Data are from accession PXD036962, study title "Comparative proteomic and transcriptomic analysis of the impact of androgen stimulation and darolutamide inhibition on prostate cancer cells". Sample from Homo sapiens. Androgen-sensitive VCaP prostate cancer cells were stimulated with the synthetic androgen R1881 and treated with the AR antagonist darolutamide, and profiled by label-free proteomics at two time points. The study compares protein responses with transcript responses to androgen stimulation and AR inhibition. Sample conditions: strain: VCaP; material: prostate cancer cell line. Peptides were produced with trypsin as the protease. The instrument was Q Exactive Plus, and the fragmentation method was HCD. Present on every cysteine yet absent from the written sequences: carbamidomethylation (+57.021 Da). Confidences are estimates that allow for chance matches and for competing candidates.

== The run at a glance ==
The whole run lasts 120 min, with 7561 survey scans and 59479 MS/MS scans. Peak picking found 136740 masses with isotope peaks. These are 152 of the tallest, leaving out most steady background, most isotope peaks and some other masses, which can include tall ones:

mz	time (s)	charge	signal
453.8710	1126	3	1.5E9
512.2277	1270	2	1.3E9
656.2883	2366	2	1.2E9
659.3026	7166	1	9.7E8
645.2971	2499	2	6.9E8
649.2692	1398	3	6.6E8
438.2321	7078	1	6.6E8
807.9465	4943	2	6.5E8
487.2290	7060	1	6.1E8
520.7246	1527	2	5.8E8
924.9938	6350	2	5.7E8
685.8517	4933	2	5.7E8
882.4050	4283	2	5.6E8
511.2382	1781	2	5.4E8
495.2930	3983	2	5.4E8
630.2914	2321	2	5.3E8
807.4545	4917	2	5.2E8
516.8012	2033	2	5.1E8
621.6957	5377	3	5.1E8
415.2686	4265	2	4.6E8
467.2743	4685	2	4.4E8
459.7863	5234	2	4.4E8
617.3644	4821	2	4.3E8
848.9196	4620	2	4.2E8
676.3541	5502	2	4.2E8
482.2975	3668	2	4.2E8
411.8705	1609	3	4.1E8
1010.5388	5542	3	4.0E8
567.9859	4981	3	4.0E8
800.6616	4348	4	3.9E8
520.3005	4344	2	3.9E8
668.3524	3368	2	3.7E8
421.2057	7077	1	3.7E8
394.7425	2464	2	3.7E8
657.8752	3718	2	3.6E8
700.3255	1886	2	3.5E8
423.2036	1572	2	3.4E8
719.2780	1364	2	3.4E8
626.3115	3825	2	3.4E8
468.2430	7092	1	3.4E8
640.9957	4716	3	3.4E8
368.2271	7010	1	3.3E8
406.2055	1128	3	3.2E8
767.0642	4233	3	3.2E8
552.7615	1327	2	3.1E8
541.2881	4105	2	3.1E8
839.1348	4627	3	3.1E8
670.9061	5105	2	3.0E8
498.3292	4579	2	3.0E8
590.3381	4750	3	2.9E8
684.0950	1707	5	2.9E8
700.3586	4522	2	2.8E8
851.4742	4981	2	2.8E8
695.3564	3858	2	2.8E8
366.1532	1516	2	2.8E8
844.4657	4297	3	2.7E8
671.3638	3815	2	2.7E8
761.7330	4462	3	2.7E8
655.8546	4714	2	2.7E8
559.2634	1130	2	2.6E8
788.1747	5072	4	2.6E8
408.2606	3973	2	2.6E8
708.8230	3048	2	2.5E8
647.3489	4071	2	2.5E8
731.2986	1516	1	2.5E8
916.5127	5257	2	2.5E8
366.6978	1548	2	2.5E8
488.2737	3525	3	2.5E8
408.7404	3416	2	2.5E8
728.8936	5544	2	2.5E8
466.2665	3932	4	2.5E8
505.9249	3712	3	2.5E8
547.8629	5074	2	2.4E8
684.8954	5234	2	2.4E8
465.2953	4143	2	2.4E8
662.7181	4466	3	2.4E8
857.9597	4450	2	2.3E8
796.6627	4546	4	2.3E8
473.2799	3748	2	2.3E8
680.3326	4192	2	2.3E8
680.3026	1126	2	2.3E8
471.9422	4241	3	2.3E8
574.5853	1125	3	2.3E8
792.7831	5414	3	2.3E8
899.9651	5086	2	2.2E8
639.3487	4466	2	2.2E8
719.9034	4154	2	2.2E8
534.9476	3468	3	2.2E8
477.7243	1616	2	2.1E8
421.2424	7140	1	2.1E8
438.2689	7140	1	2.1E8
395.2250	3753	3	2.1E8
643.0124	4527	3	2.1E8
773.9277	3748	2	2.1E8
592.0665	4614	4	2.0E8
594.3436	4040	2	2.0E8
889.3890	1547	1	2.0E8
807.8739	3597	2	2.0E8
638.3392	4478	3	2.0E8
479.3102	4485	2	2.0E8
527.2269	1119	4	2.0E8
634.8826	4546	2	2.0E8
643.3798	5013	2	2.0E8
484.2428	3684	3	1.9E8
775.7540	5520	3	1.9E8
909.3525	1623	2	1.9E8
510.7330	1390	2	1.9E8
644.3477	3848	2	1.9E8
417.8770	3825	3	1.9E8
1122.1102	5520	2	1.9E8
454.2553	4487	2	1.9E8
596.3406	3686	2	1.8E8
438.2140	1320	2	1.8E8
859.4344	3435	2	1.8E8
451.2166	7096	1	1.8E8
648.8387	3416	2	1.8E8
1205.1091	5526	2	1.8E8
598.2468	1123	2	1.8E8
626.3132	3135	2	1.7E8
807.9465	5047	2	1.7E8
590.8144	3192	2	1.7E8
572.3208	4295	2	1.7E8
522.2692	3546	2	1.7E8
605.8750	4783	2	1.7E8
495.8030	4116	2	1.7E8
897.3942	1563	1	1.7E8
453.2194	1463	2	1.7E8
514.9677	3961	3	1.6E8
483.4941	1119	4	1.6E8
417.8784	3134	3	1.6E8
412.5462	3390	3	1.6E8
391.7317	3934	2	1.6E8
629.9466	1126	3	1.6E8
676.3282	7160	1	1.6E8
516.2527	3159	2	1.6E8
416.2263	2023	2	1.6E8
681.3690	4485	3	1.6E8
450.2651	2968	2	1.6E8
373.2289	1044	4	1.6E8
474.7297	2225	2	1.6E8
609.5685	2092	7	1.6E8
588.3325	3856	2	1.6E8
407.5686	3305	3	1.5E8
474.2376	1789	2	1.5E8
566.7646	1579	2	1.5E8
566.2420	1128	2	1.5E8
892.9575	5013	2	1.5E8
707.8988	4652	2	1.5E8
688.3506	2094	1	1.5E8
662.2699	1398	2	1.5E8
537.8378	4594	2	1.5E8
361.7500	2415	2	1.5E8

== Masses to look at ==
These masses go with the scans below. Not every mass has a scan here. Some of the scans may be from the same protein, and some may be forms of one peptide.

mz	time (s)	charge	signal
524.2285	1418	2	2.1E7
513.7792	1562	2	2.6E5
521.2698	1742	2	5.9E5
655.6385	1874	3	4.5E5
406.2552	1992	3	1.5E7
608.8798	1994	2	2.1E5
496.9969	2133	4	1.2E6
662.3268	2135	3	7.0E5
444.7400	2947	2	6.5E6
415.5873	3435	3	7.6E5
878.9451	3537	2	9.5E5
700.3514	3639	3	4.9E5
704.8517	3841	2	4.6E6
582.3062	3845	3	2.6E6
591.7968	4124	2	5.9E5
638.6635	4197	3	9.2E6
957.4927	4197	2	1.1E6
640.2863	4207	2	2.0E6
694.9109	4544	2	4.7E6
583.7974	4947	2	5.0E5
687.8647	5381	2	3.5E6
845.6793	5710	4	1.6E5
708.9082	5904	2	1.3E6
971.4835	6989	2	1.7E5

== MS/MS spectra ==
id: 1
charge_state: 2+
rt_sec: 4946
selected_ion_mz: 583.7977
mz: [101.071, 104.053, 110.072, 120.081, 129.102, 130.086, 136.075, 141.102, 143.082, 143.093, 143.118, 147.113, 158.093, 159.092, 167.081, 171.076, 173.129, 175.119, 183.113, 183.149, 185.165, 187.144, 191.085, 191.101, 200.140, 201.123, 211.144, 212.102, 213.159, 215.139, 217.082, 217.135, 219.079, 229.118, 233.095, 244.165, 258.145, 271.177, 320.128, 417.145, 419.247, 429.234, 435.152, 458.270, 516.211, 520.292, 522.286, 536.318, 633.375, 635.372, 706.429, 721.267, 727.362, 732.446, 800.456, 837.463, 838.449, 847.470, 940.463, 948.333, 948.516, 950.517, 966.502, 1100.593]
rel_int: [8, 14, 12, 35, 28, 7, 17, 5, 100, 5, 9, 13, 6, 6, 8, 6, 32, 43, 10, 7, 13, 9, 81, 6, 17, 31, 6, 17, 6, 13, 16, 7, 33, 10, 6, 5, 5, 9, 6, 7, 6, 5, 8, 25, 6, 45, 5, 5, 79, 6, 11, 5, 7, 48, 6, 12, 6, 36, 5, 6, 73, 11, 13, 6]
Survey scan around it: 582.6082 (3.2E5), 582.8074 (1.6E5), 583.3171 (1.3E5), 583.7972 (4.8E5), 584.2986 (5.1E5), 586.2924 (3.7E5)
Proposed sequence: SMTDVLTMLR
ID confidence: 99%
Competing matches: none found
Protein: Sickle tail protein homolog (KIAA1217, Q5T5P2)
Annotation:
y1	175.119
y3	419.247
y4	520.292
y5	633.375
y6	732.446
y7	847.470
y8	948.516
b2	219.079
b3	320.128
b4	435.152
y1-NH3	158.093
y2-NH3	271.177
b4-H2O	417.145
b5-H2O	516.211
a2	191.085
internal VL-CO	185.165
internal LT-CO	187.144
internal VL	213.159
internal LT	215.139
internal TD	217.082
internal MT	233.095
internal TDVL	429.234
immonium M	104.053

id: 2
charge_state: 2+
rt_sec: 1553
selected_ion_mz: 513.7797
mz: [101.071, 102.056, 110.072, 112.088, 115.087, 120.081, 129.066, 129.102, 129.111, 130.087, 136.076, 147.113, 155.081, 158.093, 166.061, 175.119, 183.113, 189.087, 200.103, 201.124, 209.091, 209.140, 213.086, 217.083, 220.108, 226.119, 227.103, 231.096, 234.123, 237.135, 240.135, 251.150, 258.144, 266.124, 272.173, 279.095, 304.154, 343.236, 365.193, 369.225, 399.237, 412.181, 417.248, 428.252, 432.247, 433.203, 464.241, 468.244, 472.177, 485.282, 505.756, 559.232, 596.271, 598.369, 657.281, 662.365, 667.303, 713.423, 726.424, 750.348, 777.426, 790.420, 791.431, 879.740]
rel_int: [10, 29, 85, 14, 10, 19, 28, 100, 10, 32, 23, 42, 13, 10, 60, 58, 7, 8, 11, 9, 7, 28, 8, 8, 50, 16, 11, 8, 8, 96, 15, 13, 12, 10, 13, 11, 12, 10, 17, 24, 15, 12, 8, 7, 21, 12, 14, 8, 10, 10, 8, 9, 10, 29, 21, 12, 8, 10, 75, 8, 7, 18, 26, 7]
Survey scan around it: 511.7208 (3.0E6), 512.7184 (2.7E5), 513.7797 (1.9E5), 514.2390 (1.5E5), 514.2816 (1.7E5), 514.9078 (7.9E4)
Proposed sequence: VHQILNM[Oxidation]R
ID confidence: 98%
Competing matches: none found
Protein: Beta-catenin-like protein 1 (CTNNBL1, Q8WYA6)
Annotation:
y1	175.119
y5	662.365
y6	790.420
y7++	464.241
b2	237.135
b3	365.193
y1-NH3	158.093
y4-CH4SO	485.282
y5-CH4SO	598.369
y6-CH4SO	726.424
y7-CH4SO++	432.247
a2	209.140
immonium Q	101.071
immonium H	110.072
immonium R-NH3	112.088

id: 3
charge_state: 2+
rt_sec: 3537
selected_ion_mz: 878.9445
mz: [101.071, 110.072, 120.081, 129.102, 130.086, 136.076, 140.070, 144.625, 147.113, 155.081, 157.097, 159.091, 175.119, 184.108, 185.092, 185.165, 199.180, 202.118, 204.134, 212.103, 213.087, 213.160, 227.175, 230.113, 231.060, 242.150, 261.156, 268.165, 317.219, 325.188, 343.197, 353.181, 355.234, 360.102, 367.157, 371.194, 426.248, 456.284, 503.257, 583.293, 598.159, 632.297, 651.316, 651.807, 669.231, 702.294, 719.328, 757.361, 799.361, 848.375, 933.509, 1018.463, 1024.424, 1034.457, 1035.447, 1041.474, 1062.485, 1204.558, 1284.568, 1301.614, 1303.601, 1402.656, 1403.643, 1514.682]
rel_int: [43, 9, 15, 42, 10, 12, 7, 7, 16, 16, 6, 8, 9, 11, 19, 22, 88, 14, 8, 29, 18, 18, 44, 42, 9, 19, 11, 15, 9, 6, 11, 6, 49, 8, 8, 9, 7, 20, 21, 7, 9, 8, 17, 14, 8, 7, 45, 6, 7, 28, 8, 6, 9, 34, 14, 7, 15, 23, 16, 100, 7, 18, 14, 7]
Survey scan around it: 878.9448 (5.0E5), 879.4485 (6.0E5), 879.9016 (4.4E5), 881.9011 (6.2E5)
Proposed sequence: IIQTPGLWESENQNK
ID confidence: 99%
Competing matches: none found
Protein: Ras-related protein Rab-18 (RAB18, Q9NP72)
Annotation:
y1	147.113
y2	261.156
y4	503.257
y5	632.297
y6	719.328
y7	848.375
y8	1034.457
y10	1204.558
y11	1301.614
y11++	651.316
y12	1402.656
b2	227.175
b3	355.234
b4	456.284
y1-H2O	129.102
y1-NH3	130.086
a2	199.180
internal PG	155.081
internal QT-CO	202.118
internal QT-H2O	212.103
internal QT	230.113
internal IQ	242.150
internal PGL	268.165
internal IQT-H2O	325.188
internal IQT	343.197
immonium Q	101.071
immonium W	159.091

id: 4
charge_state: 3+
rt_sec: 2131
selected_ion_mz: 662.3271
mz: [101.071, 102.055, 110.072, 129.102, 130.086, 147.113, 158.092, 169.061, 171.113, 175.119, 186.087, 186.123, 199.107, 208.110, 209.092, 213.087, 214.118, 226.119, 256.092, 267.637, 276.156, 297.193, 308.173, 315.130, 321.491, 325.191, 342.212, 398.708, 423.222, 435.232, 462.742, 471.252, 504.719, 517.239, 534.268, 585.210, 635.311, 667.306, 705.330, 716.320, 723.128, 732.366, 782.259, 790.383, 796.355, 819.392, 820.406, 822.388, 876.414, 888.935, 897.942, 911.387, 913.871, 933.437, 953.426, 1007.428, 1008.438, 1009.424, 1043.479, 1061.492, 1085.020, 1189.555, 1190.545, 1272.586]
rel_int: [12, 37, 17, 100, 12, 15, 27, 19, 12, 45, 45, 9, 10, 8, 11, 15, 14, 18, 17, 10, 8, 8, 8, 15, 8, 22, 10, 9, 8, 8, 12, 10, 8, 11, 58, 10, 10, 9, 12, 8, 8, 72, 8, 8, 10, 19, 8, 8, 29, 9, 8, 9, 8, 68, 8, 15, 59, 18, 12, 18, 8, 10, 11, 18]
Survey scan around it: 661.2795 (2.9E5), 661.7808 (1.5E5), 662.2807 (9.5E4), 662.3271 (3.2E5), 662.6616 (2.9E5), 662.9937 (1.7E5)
Proposed sequence: KNVLGHM[Oxidation]QQGGSPTPFDR
ID confidence: 99%
Competing matches: none found
Protein: ATP-dependent 6-phosphofructokinase, muscle type (PFKM, P08237)
Annotation:
y1	175.119
y4	534.268
y4++	267.637
y5	635.311
y6	732.366
y7	819.392
y8	876.414
y9	933.437
y10	1061.492
y11	1189.555
y15++	822.388
b3	342.212
b6++	325.191
b7++	398.708
b8++	462.742
y1-NH3	158.092
y4-NH3	517.239
y10-H2O	1043.479
y12-CH4SO	1272.586
y15-CH4SO++	790.383
b2-NH3	226.119
b13-NH3++	667.306
internal LG	171.113
internal QG	186.087
internal NV-CO	186.123
internal PT	199.107
internal NV	214.118
internal LGH	308.173
immonium Q	101.071
immonium H	110.072

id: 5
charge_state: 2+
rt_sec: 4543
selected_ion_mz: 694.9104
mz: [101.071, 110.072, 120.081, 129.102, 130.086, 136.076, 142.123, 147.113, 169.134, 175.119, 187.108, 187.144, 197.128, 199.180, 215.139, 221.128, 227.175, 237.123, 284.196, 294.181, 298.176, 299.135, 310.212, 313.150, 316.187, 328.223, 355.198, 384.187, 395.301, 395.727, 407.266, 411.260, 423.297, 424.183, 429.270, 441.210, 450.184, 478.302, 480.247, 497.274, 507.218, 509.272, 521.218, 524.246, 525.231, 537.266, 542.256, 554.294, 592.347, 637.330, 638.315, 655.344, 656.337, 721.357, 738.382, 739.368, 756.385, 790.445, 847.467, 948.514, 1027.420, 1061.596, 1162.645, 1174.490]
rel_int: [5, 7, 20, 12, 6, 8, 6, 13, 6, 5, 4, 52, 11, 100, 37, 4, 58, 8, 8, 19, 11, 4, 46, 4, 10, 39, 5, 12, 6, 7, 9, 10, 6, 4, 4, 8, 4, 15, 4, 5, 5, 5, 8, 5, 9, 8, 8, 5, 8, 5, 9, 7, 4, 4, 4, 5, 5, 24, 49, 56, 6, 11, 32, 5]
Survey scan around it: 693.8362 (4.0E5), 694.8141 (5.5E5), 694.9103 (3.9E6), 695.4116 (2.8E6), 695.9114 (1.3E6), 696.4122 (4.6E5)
Proposed sequence: IITLTGPTNAIFK
ID confidence: 99%
Competing matches: none found
Protein: Poly(rC)-binding protein 1 (PCBP1, Q15365)
Annotation:
y1	147.113
y2	294.181
y3	407.266
y4	478.302
y5	592.347
y7	790.445
y7++	395.727
y8	847.467
y9	948.514
y10	1061.596
y11	1162.645
b2	227.175
b3	328.223
y1-H2O	129.102
y1-NH3	130.086
b3-H2O	310.212
b4-H2O	423.297
a2	199.180
internal IT-CO	187.144
internal IT-H2O	197.128
internal IT	215.139
internal TLT-H2O	298.176
internal PTN	313.150
internal TLT	316.187
internal PTNA	384.187
internal ITLT	429.270
internal PTNAI	497.274
immonium F	120.081

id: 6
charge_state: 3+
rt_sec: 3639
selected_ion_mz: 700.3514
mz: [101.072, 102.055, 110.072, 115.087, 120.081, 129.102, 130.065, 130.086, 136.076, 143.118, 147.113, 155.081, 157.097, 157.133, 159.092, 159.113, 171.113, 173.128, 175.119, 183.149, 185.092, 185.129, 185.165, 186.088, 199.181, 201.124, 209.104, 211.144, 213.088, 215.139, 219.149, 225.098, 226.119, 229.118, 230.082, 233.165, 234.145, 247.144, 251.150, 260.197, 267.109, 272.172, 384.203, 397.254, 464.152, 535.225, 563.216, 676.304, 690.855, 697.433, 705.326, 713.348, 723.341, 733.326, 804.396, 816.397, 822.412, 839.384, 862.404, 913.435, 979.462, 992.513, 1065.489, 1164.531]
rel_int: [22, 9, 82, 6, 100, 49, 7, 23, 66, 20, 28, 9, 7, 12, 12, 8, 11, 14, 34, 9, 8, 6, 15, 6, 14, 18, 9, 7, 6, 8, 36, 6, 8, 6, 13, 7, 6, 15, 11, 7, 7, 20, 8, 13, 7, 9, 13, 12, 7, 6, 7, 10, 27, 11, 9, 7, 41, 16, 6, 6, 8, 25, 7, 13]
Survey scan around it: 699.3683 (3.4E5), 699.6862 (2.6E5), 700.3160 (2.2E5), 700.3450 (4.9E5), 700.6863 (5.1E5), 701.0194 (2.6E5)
Proposed sequence: VFFVHEGYQGLVDGGD[Dehydrated]HIK
ID confidence: 45%
Competing matches: VFFVHEGYQGLVD[Dehydrated]GGDHIK [40%]
Same sequence; the site is what is uncertain.
Protein: ATP-dependent 6-phosphofructokinase, muscle type (PFKM, P08237)
Annotation, taking the likeliest candidate:
y1	147.113
y2	260.197
y3	397.254
y7	723.341
y8	822.412
y10	992.513
b2	247.144
b7	816.397
b8	979.462
b10	1164.531
y1-H2O	129.102
y1-NH3	130.086
y7-H2O	705.326
y8-H2O	804.396
a2	219.149
internal GL-CO	143.118
internal GL	171.113
internal QG	186.088
internal HI	251.150
internal HE	267.109
internal FVH	384.203
immonium Q	101.072
immonium E	102.055
immonium H	110.072
immonium F	120.081
immonium Y	136.076

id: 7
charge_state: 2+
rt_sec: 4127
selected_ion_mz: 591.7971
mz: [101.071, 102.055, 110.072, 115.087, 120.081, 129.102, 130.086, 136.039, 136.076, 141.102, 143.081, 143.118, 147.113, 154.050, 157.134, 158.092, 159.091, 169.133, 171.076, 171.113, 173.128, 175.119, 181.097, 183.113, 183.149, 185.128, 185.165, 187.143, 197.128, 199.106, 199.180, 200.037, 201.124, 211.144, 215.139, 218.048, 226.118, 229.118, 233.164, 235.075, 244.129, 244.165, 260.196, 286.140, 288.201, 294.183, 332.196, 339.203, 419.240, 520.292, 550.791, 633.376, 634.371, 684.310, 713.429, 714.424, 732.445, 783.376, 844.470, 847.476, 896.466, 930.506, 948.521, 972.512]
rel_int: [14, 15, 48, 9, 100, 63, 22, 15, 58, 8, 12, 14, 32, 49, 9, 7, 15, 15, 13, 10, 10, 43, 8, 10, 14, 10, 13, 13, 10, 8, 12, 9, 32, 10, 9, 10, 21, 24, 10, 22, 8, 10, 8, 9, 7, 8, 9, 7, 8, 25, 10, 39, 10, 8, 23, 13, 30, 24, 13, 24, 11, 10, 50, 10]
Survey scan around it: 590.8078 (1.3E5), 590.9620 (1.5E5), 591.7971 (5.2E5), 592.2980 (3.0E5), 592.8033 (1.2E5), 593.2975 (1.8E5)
Compared with scan 1, this peptide measures about 16.00 Da heavier. Shared peaks include that scan's y1, y3, y4, y5, y6, y7 and y8. Shifted by that mass: that scan's b2 to 235.075.
Proposed sequence: SM[Oxidation]TDVLTMLR
ID confidence: 99%
Competing matches: none found
Protein: Sickle tail protein homolog (KIAA1217, Q5T5P2)
Annotation:
y1	175.119
y2	288.201
y3	419.240
y4	520.292
y5	633.376
y6	732.445
y7	847.476
y8	948.521
b2	235.075
y1-NH3	158.092
y8-H2O	930.506
b2-CH4SO	171.076

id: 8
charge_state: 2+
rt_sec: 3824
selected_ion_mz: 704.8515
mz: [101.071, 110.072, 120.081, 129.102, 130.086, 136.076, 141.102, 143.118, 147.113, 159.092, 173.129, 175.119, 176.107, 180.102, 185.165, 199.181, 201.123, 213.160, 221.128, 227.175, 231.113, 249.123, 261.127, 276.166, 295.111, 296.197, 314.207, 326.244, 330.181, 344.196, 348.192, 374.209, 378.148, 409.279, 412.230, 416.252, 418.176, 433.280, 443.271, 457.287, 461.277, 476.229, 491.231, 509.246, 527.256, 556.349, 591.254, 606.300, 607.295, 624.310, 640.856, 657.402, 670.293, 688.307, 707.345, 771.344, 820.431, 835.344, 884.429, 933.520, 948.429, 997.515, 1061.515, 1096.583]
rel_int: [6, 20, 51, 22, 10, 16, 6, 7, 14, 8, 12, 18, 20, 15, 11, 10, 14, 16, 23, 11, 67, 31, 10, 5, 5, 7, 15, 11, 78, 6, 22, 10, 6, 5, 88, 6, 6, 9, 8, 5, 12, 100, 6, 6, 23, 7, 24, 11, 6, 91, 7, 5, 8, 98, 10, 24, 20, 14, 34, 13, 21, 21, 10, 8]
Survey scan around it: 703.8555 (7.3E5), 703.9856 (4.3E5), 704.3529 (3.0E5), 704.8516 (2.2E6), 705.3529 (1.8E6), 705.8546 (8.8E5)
Proposed sequence: unidentified

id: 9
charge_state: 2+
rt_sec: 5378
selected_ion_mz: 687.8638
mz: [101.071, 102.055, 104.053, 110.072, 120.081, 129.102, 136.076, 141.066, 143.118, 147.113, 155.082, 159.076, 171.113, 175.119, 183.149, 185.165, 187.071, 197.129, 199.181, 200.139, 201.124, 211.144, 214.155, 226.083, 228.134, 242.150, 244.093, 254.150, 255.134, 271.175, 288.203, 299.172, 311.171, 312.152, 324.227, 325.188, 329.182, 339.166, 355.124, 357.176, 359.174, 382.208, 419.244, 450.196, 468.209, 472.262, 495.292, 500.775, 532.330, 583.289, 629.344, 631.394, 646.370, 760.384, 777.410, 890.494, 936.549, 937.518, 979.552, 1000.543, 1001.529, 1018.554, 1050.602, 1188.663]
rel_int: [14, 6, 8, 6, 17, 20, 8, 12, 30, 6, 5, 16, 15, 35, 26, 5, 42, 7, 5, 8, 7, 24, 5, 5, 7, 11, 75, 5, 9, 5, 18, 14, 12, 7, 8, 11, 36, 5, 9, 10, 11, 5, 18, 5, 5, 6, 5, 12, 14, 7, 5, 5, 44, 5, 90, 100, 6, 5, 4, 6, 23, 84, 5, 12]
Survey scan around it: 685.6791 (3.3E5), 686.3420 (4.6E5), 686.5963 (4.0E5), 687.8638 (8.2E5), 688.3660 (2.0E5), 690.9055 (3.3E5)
Proposed sequence: GEGLQLMNLMLR
ID confidence: 99%
Competing matches: none found
Protein: Beta-catenin-like protein 1 (CTNNBL1, Q8WYA6)
Annotation:
y1	175.119
y2	288.203
y3	419.244
y4	532.330
y5	646.370
y6	777.410
y7	890.494
y8	1018.554
y10	1188.663
b2	187.071
b3	244.093
b4	357.176
y2-NH3	271.175
y5-NH3	629.344
y6-NH3	760.384
y8-NH3	1001.529
b3-H2O	226.083
b4-H2O	339.166
b5-NH3	468.209
a2	159.076
a4	329.182
internal GL-CO	143.118
internal GL	171.113
internal NL-CO	200.139
internal LQ-CO	214.155
internal NL	228.134
internal LQ	242.150
internal GLQ	299.172
internal LMN	359.174
internal LMNL	472.262
immonium Q	101.071
immonium E	102.055
immonium M	104.053

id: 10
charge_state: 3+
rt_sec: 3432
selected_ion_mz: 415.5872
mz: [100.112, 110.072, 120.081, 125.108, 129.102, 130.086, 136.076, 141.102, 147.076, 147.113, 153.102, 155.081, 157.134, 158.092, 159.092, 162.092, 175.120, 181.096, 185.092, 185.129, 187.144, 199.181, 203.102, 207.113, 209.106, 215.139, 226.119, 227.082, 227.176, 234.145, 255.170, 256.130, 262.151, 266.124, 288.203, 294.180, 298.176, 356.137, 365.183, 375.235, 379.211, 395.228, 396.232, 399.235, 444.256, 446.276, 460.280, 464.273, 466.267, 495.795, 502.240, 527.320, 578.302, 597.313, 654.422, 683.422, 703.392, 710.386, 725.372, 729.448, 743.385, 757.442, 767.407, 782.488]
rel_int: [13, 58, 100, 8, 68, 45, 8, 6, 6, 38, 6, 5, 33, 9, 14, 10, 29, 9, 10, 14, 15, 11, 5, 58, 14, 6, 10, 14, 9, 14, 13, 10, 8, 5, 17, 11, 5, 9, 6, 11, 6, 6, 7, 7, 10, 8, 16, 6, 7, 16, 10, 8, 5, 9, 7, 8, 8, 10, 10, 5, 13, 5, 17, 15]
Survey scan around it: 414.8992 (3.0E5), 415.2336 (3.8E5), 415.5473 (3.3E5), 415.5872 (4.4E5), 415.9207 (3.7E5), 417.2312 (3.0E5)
Proposed sequence: [Formyl]-LLAHVRPPVSK
ID confidence: 85%
Competing matches: another sequence or form [15%]
Protein: ATP-dependent 6-phosphofructokinase, muscle type (PFKM, P08237)
Annotation:
y1	147.113
y2	234.145
y5	527.320
y6	683.422
y7	782.488
y8++	460.280
y9++	495.795
b2	255.170
y1-H2O	129.102
y1-NH3	130.086
a2	227.176
internal PPV	294.180
internal AHVR	464.273
immonium H	110.072

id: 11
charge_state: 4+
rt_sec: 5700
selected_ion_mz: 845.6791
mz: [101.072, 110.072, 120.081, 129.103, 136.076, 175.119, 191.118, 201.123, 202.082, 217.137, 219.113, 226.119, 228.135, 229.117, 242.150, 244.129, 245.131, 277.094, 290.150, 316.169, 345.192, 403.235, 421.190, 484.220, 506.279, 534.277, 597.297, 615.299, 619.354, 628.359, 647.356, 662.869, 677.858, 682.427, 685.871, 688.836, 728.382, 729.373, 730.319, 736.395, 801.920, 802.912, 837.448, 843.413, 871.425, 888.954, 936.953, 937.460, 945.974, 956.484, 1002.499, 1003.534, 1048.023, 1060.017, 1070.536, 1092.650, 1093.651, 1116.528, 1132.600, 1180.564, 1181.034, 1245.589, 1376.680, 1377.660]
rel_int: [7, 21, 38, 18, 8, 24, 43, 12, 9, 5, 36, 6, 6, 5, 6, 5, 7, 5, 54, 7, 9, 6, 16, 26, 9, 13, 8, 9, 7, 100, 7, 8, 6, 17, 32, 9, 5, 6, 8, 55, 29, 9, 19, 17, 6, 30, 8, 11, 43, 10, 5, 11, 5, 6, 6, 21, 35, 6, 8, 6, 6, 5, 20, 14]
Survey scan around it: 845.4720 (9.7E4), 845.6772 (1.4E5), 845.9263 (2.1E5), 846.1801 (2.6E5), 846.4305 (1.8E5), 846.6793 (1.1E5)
Proposed sequence: AFAMIIDKLEEDINSSMTN[Deamidated]STAASRPPVTLR
ID confidence: 98%
Competing matches: none found
Protein: Poly(rC)-binding protein 1 (PCBP1, Q15365)
Annotation:
y1	175.119
y6	682.427
y12++	628.359
y13++	685.871
y14++	736.395
y15++	801.920
y17++	888.954
y18++	945.974
y19++	1002.499
y20++	1060.017
y23++	1245.589
b2	219.113
b3	290.150
b4	421.190
b5	534.277
b6	647.356
b10	1132.600
b12	1376.680
b12++	688.836
y12-H2O++	619.354
y18-H2O++	936.953
y18-NH3++	937.460
y22-NH3++	1180.564
a2	191.118
a5	506.279
internal VT	201.123
internal NS	202.082
internal MI-CO	217.137
internal IN	228.135
internal ID	229.117
internal DK	244.129
internal MI	245.131
internal AMI	316.169
immonium F	120.081

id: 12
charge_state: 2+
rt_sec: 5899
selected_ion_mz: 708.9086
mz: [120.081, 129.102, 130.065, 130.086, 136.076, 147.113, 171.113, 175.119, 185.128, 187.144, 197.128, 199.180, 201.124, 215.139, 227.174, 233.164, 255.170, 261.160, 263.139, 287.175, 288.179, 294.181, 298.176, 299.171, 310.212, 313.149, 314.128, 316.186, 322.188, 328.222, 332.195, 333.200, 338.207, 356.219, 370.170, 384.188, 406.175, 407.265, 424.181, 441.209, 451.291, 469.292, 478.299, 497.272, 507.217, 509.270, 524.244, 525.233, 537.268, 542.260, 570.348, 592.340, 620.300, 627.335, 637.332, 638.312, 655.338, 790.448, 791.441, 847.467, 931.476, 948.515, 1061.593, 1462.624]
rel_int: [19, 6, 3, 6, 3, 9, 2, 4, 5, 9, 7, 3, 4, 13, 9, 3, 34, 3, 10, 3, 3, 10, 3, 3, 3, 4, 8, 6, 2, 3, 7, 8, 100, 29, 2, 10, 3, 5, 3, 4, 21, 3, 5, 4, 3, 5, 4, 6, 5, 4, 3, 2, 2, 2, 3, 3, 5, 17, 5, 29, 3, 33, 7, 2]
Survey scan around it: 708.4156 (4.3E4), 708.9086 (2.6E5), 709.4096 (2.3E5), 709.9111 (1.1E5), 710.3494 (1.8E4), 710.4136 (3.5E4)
Against scan 5, the neutral mass is about 28.00 Da heavier. The peaks in common include that scan's y2, y3, y4, y5, y7, y8, y9 and y10. Shifted by that mass: that scan's b2 to 255.170, b3 to 356.219.
Proposed sequence: [Formyl]-IITLTGPTNAIFK
ID confidence: 90%
Competing matches: none found
Protein: Poly(rC)-binding protein 1 (PCBP1, Q15365)
Annotation:
y1	147.113
y2	294.181
y3	407.265
y4	478.299
y5	592.340
y7	790.448
y8	847.467
y9	948.515
y10	1061.593
b2	255.170
b3	356.219
b5	570.348
y1-H2O	129.102
y1-NH3	130.086
b3-H2O	338.207
b4-H2O	451.291
a2	227.174
a3	328.222
internal AI	185.128
internal IT-CO	187.144
internal IT-H2O	197.128
internal IT	215.139
internal IF-CO	233.164
internal IF	261.160
internal TLT-H2O	298.176
internal NAI	299.171
internal PTN	313.149
internal TLT	316.186
internal AIF	332.195
internal GPTN	370.170
internal PTNA	384.188
internal PTNAI	497.272
immonium F	120.081

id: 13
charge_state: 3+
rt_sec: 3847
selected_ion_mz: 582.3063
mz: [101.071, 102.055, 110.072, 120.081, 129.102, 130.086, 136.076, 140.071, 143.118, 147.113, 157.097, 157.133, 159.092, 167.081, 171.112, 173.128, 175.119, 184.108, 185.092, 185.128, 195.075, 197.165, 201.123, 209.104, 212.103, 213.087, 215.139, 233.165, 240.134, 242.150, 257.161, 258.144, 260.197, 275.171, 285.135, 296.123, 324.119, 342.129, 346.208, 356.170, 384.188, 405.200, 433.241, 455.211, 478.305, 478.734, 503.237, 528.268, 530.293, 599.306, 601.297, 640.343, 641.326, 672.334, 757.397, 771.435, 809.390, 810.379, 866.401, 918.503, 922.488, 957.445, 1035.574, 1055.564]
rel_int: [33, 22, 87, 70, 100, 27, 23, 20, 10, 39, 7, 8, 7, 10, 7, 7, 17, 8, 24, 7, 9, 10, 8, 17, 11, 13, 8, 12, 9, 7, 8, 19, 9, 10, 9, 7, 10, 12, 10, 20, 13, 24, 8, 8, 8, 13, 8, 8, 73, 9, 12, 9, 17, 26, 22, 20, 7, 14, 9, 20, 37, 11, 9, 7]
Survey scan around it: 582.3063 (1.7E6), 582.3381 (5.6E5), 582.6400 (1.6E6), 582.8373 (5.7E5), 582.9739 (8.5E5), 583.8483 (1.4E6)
Proposed sequence: QTELFAHFIQPSAQK
ID confidence: 99%
Competing matches: none found
Protein: SWI/SNF-related matrix-associated actin-dependent regulator of chromatin subfamily A member 1 (SMARCA1, P28370)
Annotation:
y1	147.113
y2	275.171
y3	346.208
y4	433.241
y5	530.293
y7	771.435
y8	918.503
y9	1055.564
y1-H2O	129.102
y1-NH3	130.086
y2-H2O	257.161
y2-NH3	258.144
y6-H2O	640.343
y6-NH3	641.326
b2-H2O	212.103
b2-NH3	213.087
b3-NH3	342.129
b4-NH3	455.211
b5-H2O	601.297
b6-H2O	672.334
b7-H2O	809.390
b7-NH3	810.379
b7-H2O++	405.200
b8-NH3	957.445
b8-H2O++	478.734
b10-H2O++	599.306
a1	101.071
internal PS-CO	157.097
internal PS-H2O	167.081
internal PS	185.092
internal AH	209.104
internal IQ	242.150
internal HF	285.135
internal FAH	356.170
internal QPSA	384.188
internal FAHF	503.237
immonium E	102.055
immonium H	110.072
immonium F	120.081

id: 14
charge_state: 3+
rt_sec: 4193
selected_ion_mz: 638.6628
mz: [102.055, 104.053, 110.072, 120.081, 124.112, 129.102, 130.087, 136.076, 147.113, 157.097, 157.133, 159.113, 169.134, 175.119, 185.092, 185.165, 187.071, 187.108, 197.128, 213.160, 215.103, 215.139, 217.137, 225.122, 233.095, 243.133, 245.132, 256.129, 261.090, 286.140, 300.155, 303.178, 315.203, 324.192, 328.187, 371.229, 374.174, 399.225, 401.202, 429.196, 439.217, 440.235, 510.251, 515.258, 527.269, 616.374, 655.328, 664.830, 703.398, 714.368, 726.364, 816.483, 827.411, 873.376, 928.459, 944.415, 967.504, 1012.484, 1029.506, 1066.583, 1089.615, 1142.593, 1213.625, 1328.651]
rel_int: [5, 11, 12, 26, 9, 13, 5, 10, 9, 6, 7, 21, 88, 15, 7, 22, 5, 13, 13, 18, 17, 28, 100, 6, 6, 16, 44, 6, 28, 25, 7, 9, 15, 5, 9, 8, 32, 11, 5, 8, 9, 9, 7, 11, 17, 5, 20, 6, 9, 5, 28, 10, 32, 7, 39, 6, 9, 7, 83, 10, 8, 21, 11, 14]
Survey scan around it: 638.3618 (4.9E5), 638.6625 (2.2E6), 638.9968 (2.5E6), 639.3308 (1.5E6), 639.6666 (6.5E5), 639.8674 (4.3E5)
Proposed sequence: IMEIVDAITTTAQSHQR
ID confidence: 90%
Competing matches: IMEVIDAITTTAQSHQR [5%]
The fragments do not clearly separate these candidates.
Protein: ATP-dependent 6-phosphofructokinase, muscle type (PFKM, P08237)
Annotation, taking the likeliest candidate:
y1	175.119
y2	303.178
y3	440.235
y4	527.269
y5	655.328
y6	726.364
y7	827.411
y8	928.459
y9	1029.506
y9++	515.258
y10	1142.593
y11	1213.625
y12	1328.651
y12++	664.830
y13++	714.368
b2	245.132
b3	374.174
y9-NH3	1012.484
a2	217.137
internal IV-CO	185.165
internal DA	187.071
internal VD-CO	187.108
internal IT-H2O	197.128
internal IV	213.160
internal VD	215.103
internal IT	215.139
internal EI-H2O	225.122
internal ME-CO	233.095
internal EI	243.133
internal ME	261.090
internal VDA	286.140
internal DAI	300.155
internal IVD	328.187
internal IVDA	399.225
internal DAIT	401.202
immonium E	102.055
immonium M	104.053
immonium H	110.072

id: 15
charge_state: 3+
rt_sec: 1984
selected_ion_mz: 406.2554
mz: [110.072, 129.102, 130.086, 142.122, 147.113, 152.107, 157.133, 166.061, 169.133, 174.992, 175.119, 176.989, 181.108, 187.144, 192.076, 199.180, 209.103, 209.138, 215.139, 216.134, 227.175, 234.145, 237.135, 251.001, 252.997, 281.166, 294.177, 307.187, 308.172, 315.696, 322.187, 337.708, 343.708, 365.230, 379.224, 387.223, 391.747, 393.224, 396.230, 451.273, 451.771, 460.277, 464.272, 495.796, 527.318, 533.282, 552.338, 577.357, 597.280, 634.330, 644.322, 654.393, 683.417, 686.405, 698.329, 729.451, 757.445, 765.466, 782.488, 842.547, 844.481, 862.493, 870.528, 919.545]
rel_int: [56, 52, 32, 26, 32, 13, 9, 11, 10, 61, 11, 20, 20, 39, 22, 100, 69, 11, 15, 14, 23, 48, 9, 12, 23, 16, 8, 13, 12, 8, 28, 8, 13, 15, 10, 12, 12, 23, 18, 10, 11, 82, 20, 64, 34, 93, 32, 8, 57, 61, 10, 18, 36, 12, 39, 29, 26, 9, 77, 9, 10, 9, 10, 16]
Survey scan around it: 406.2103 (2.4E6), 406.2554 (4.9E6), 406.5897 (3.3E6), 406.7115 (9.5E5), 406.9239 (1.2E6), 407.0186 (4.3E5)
Against scan 10, this peptide measures about 28.00 Da lighter. Recurring here: that scan's y1, y2, y5, y6, y7, y8++ and y9++. Moved by the same mass: scan 10's b2 to 227.175.
Proposed sequence: LLAHVRPPVSK
ID confidence: 99%
Competing matches: none found
Protein: ATP-dependent 6-phosphofructokinase, muscle type (PFKM, P08237)
Annotation:
y1	147.113
y2	234.145
y5	527.318
y6	683.417
y7	782.488
y7++	391.747
y8	919.545
y8++	460.277
y8+++	307.187
y9++	495.796
y10++	552.338
b2	227.175
y1-H2O	129.102
y1-NH3	130.086
y2-H2O	216.134
y7-NH3	765.466
y8-H2O++	451.273
a2	199.180
internal AH-CO	181.108
internal AH	209.103
internal HV-CO	209.138
internal HV	237.135
internal AHV	308.172
internal LAH	322.187
internal AHVR	464.272
immonium H	110.072
y8-H2O++ M+1	451.771

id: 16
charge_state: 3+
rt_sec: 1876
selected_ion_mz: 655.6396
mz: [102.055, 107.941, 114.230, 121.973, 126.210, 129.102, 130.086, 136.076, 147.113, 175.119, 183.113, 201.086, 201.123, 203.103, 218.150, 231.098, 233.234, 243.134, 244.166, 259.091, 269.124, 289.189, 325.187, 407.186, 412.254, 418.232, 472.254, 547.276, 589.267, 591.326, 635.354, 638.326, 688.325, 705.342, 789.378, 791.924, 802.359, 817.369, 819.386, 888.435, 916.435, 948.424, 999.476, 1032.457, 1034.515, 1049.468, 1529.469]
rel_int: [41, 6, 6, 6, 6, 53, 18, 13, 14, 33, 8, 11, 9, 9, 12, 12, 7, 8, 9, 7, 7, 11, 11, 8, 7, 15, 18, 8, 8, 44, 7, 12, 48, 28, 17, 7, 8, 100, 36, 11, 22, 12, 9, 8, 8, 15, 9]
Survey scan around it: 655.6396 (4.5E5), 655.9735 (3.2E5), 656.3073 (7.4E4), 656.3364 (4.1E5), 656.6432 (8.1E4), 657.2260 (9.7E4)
Proposed sequence: RSEVSEEVTENGTEEAAK
ID confidence: 99%
Competing matches: none found
Protein: DNA-directed RNA polymerase I subunit RPA43 (POLR1F, Q3B726)
Annotation:
y1	147.113
y2	218.150
y3	289.189
y4	418.232
y5	547.276
y7	705.342
y8	819.386
y9	948.424
y10	1049.468
b4	472.254
b6	688.325
b7	817.369
b8	916.435
y1-H2O	129.102
y1-NH3	130.086
y2-NH3	201.123
y8-NH3	802.359
y10-NH3	1032.457
b9-H2O	999.476
a7	789.378
internal EA	201.086
internal TE-CO	203.103
internal TE	231.098
internal EE	259.091
immonium E	102.055

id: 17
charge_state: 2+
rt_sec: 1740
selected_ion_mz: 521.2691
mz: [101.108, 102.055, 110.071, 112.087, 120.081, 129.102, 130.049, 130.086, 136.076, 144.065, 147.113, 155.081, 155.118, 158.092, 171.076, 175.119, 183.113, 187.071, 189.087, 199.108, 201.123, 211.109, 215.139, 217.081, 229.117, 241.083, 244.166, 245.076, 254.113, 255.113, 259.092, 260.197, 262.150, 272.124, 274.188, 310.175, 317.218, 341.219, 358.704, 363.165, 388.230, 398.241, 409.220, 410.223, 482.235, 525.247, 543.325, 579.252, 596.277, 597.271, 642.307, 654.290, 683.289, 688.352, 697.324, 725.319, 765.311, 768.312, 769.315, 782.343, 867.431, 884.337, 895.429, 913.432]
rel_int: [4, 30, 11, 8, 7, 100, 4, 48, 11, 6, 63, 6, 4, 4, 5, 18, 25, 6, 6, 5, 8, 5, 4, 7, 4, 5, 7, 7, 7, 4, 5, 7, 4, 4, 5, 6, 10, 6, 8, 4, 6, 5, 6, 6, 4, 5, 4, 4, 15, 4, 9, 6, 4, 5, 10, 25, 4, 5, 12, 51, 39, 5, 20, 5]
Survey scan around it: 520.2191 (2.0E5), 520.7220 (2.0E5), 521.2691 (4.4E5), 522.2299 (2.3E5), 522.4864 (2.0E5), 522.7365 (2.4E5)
Proposed sequence: EVD[Dehydrated]RNEGLK
ID confidence: 80%
Competing matches: E[Dehydrated]VDRNEGLK [5%]; another sequence or form [15%]
Same sequence; the site is what is uncertain.
Protein: Ras-related protein Rab-18 (RAB18, Q9NP72)
Annotation, taking the likeliest candidate:
y1	147.113
y2	260.197
y3	317.218
y6++	358.704
b2	229.117
b4	482.235
b5	596.277
b6	725.319
b6++	363.165
b7	782.343
b8	895.429
y1-H2O	129.102
y1-NH3	130.086
b2-H2O	211.109
b5-NH3	579.252
b7-NH3	765.311
a1	102.055
a2	201.123
a6	697.324
a8	867.431
internal EG	187.071
immonium K	101.108
immonium R-NH3	112.087

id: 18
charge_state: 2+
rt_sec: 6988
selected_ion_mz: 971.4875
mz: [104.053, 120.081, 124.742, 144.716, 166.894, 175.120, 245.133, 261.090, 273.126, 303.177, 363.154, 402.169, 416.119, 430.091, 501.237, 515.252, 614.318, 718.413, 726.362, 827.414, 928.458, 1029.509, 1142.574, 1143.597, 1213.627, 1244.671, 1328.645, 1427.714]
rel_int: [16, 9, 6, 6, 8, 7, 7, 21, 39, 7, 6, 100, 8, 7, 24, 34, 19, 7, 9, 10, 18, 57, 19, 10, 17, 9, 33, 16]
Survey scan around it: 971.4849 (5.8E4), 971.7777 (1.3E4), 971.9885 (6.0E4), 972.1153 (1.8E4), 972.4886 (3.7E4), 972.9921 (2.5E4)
Against scan 14, this peptide measures about 27.99 Da heavier. The peaks in common include scan 14's y2, y6, y7, y8, y9, y10, y11 and y12. Moved by the same mass: that scan's b2 to 273.126, b3 to 402.169.
Proposed sequence: [Formyl]-IMEIVDAITTTAQSHQR
ID confidence: 85%
Competing matches: another sequence or form [15%]
Protein: ATP-dependent 6-phosphofructokinase, muscle type (PFKM, P08237)
Annotation:
y1	175.120
y2	303.177
y6	726.362
y7	827.414
y8	928.458
y9	1029.509
y10	1142.574
y11	1213.627
y12	1328.645
y13	1427.714
b2	273.126
b3	402.169
b4	515.252
b5	614.318
a2	245.133
internal ME	261.090
immonium M	104.053

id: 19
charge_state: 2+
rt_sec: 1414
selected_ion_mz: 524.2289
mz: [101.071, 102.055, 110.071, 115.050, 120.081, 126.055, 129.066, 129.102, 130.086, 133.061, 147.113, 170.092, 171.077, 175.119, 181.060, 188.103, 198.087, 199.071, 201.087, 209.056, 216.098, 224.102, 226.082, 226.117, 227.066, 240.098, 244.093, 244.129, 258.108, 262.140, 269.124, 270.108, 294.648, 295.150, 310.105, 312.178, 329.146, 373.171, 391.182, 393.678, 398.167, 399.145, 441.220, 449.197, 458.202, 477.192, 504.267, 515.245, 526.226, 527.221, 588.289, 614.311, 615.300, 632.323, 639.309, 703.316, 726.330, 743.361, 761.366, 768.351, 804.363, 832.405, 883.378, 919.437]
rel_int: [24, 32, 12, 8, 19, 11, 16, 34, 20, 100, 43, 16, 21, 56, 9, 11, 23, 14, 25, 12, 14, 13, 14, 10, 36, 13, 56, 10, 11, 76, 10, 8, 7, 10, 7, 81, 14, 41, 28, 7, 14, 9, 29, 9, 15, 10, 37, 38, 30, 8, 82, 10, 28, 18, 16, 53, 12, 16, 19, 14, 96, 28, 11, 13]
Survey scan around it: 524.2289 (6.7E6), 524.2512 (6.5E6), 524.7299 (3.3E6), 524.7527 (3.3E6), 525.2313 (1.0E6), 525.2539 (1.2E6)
Proposed sequence: DQTDFEHR
ID confidence: 99%
Competing matches: none found
Protein: ATP-dependent 6-phosphofructokinase, muscle type (PFKM, P08237)
Annotation:
y1	175.119
y2	312.178
y3	441.220
y4	588.289
y4++	294.648
y5	703.316
y6	804.363
b2	244.093
y2-NH3	295.150
y6-H2O++	393.678
y7-NH3++	458.202
b2-H2O	226.082
b2-NH3	227.066
a2	216.098
immonium Q	101.071
immonium E	102.055
immonium H	110.071
immonium F	120.081

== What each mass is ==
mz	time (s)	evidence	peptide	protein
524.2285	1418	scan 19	DQTDFEHR	PFKM
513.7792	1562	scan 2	VHQILNM[Oxidation]R	CTNNBL1
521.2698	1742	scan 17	EVD[Dehydrated]RNEGLK (site uncertain)	RAB18
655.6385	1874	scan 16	RSEVSEEVTENGTEEAAK	POLR1F
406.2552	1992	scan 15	LLAHVRPPVSK	PFKM
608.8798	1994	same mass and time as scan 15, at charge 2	LLAHVRPPVSK	PFKM
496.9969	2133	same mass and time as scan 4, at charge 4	KNVLGHM[Oxidation]QQGGSPTPFDR	PFKM
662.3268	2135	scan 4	KNVLGHM[Oxidation]QQGGSPTPFDR	PFKM
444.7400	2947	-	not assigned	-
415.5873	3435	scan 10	[Formyl]-LLAHVRPPVSK	PFKM
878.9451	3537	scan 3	IIQTPGLWESENQNK	RAB18
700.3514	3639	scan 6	VFFVHEGYQGLVDGGD[Dehydrated]HIK (site uncertain)	PFKM
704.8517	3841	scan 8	not assigned	-
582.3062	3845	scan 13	QTELFAHFIQPSAQK	SMARCA1
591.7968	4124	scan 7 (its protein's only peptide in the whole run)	SM[Oxidation]TDVLTMLR	KIAA1217 (rests on one peptide)
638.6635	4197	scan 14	IMEIVDAITTTAQSHQR	PFKM
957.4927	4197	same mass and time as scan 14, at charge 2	IMEIVDAITTTAQSHQR	PFKM
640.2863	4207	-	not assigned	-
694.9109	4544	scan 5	IITLTGPTNAIFK	PCBP1
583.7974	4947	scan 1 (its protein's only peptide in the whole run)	SMTDVLTMLR	KIAA1217 (rests on one peptide)
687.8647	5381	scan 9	GEGLQLMNLMLR	CTNNBL1
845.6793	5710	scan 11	AFAMIIDKLEEDINSSMTN[Deamidated]STAASRPPVTLR	PCBP1
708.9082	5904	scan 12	[Formyl]-IITLTGPTNAIFK	PCBP1
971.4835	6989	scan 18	[Formyl]-IMEIVDAITTTAQSHQR	PFKM

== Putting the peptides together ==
- Scans 2 and 9: 2 peptides of Beta-catenin-like protein 1 (CTNNBL1, Q8WYA6). These scans cover residues 333-344 and 515-522 of its 563 residues.
- Scans 3 and 17: 2 peptides of Ras-related protein Rab-18 (RAB18, Q9NP72). These scans cover residues 130-138 and 169-183 of its 206 residues.
- Scans 4, 6, 10, 14, 15, 18 and 19: 5 peptides of ATP-dependent 6-phosphofructokinase, muscle type (PFKM, P08237). These scans cover residues 48-66, 185-201, 387-397, 656-673 and 728-735 of its 780 residues.
- Scans 5, 11 and 12: 2 peptides of Poly(rC)-binding protein 1 (PCBP1, Q15365). These scans cover residues 58-101 of its 356 residues.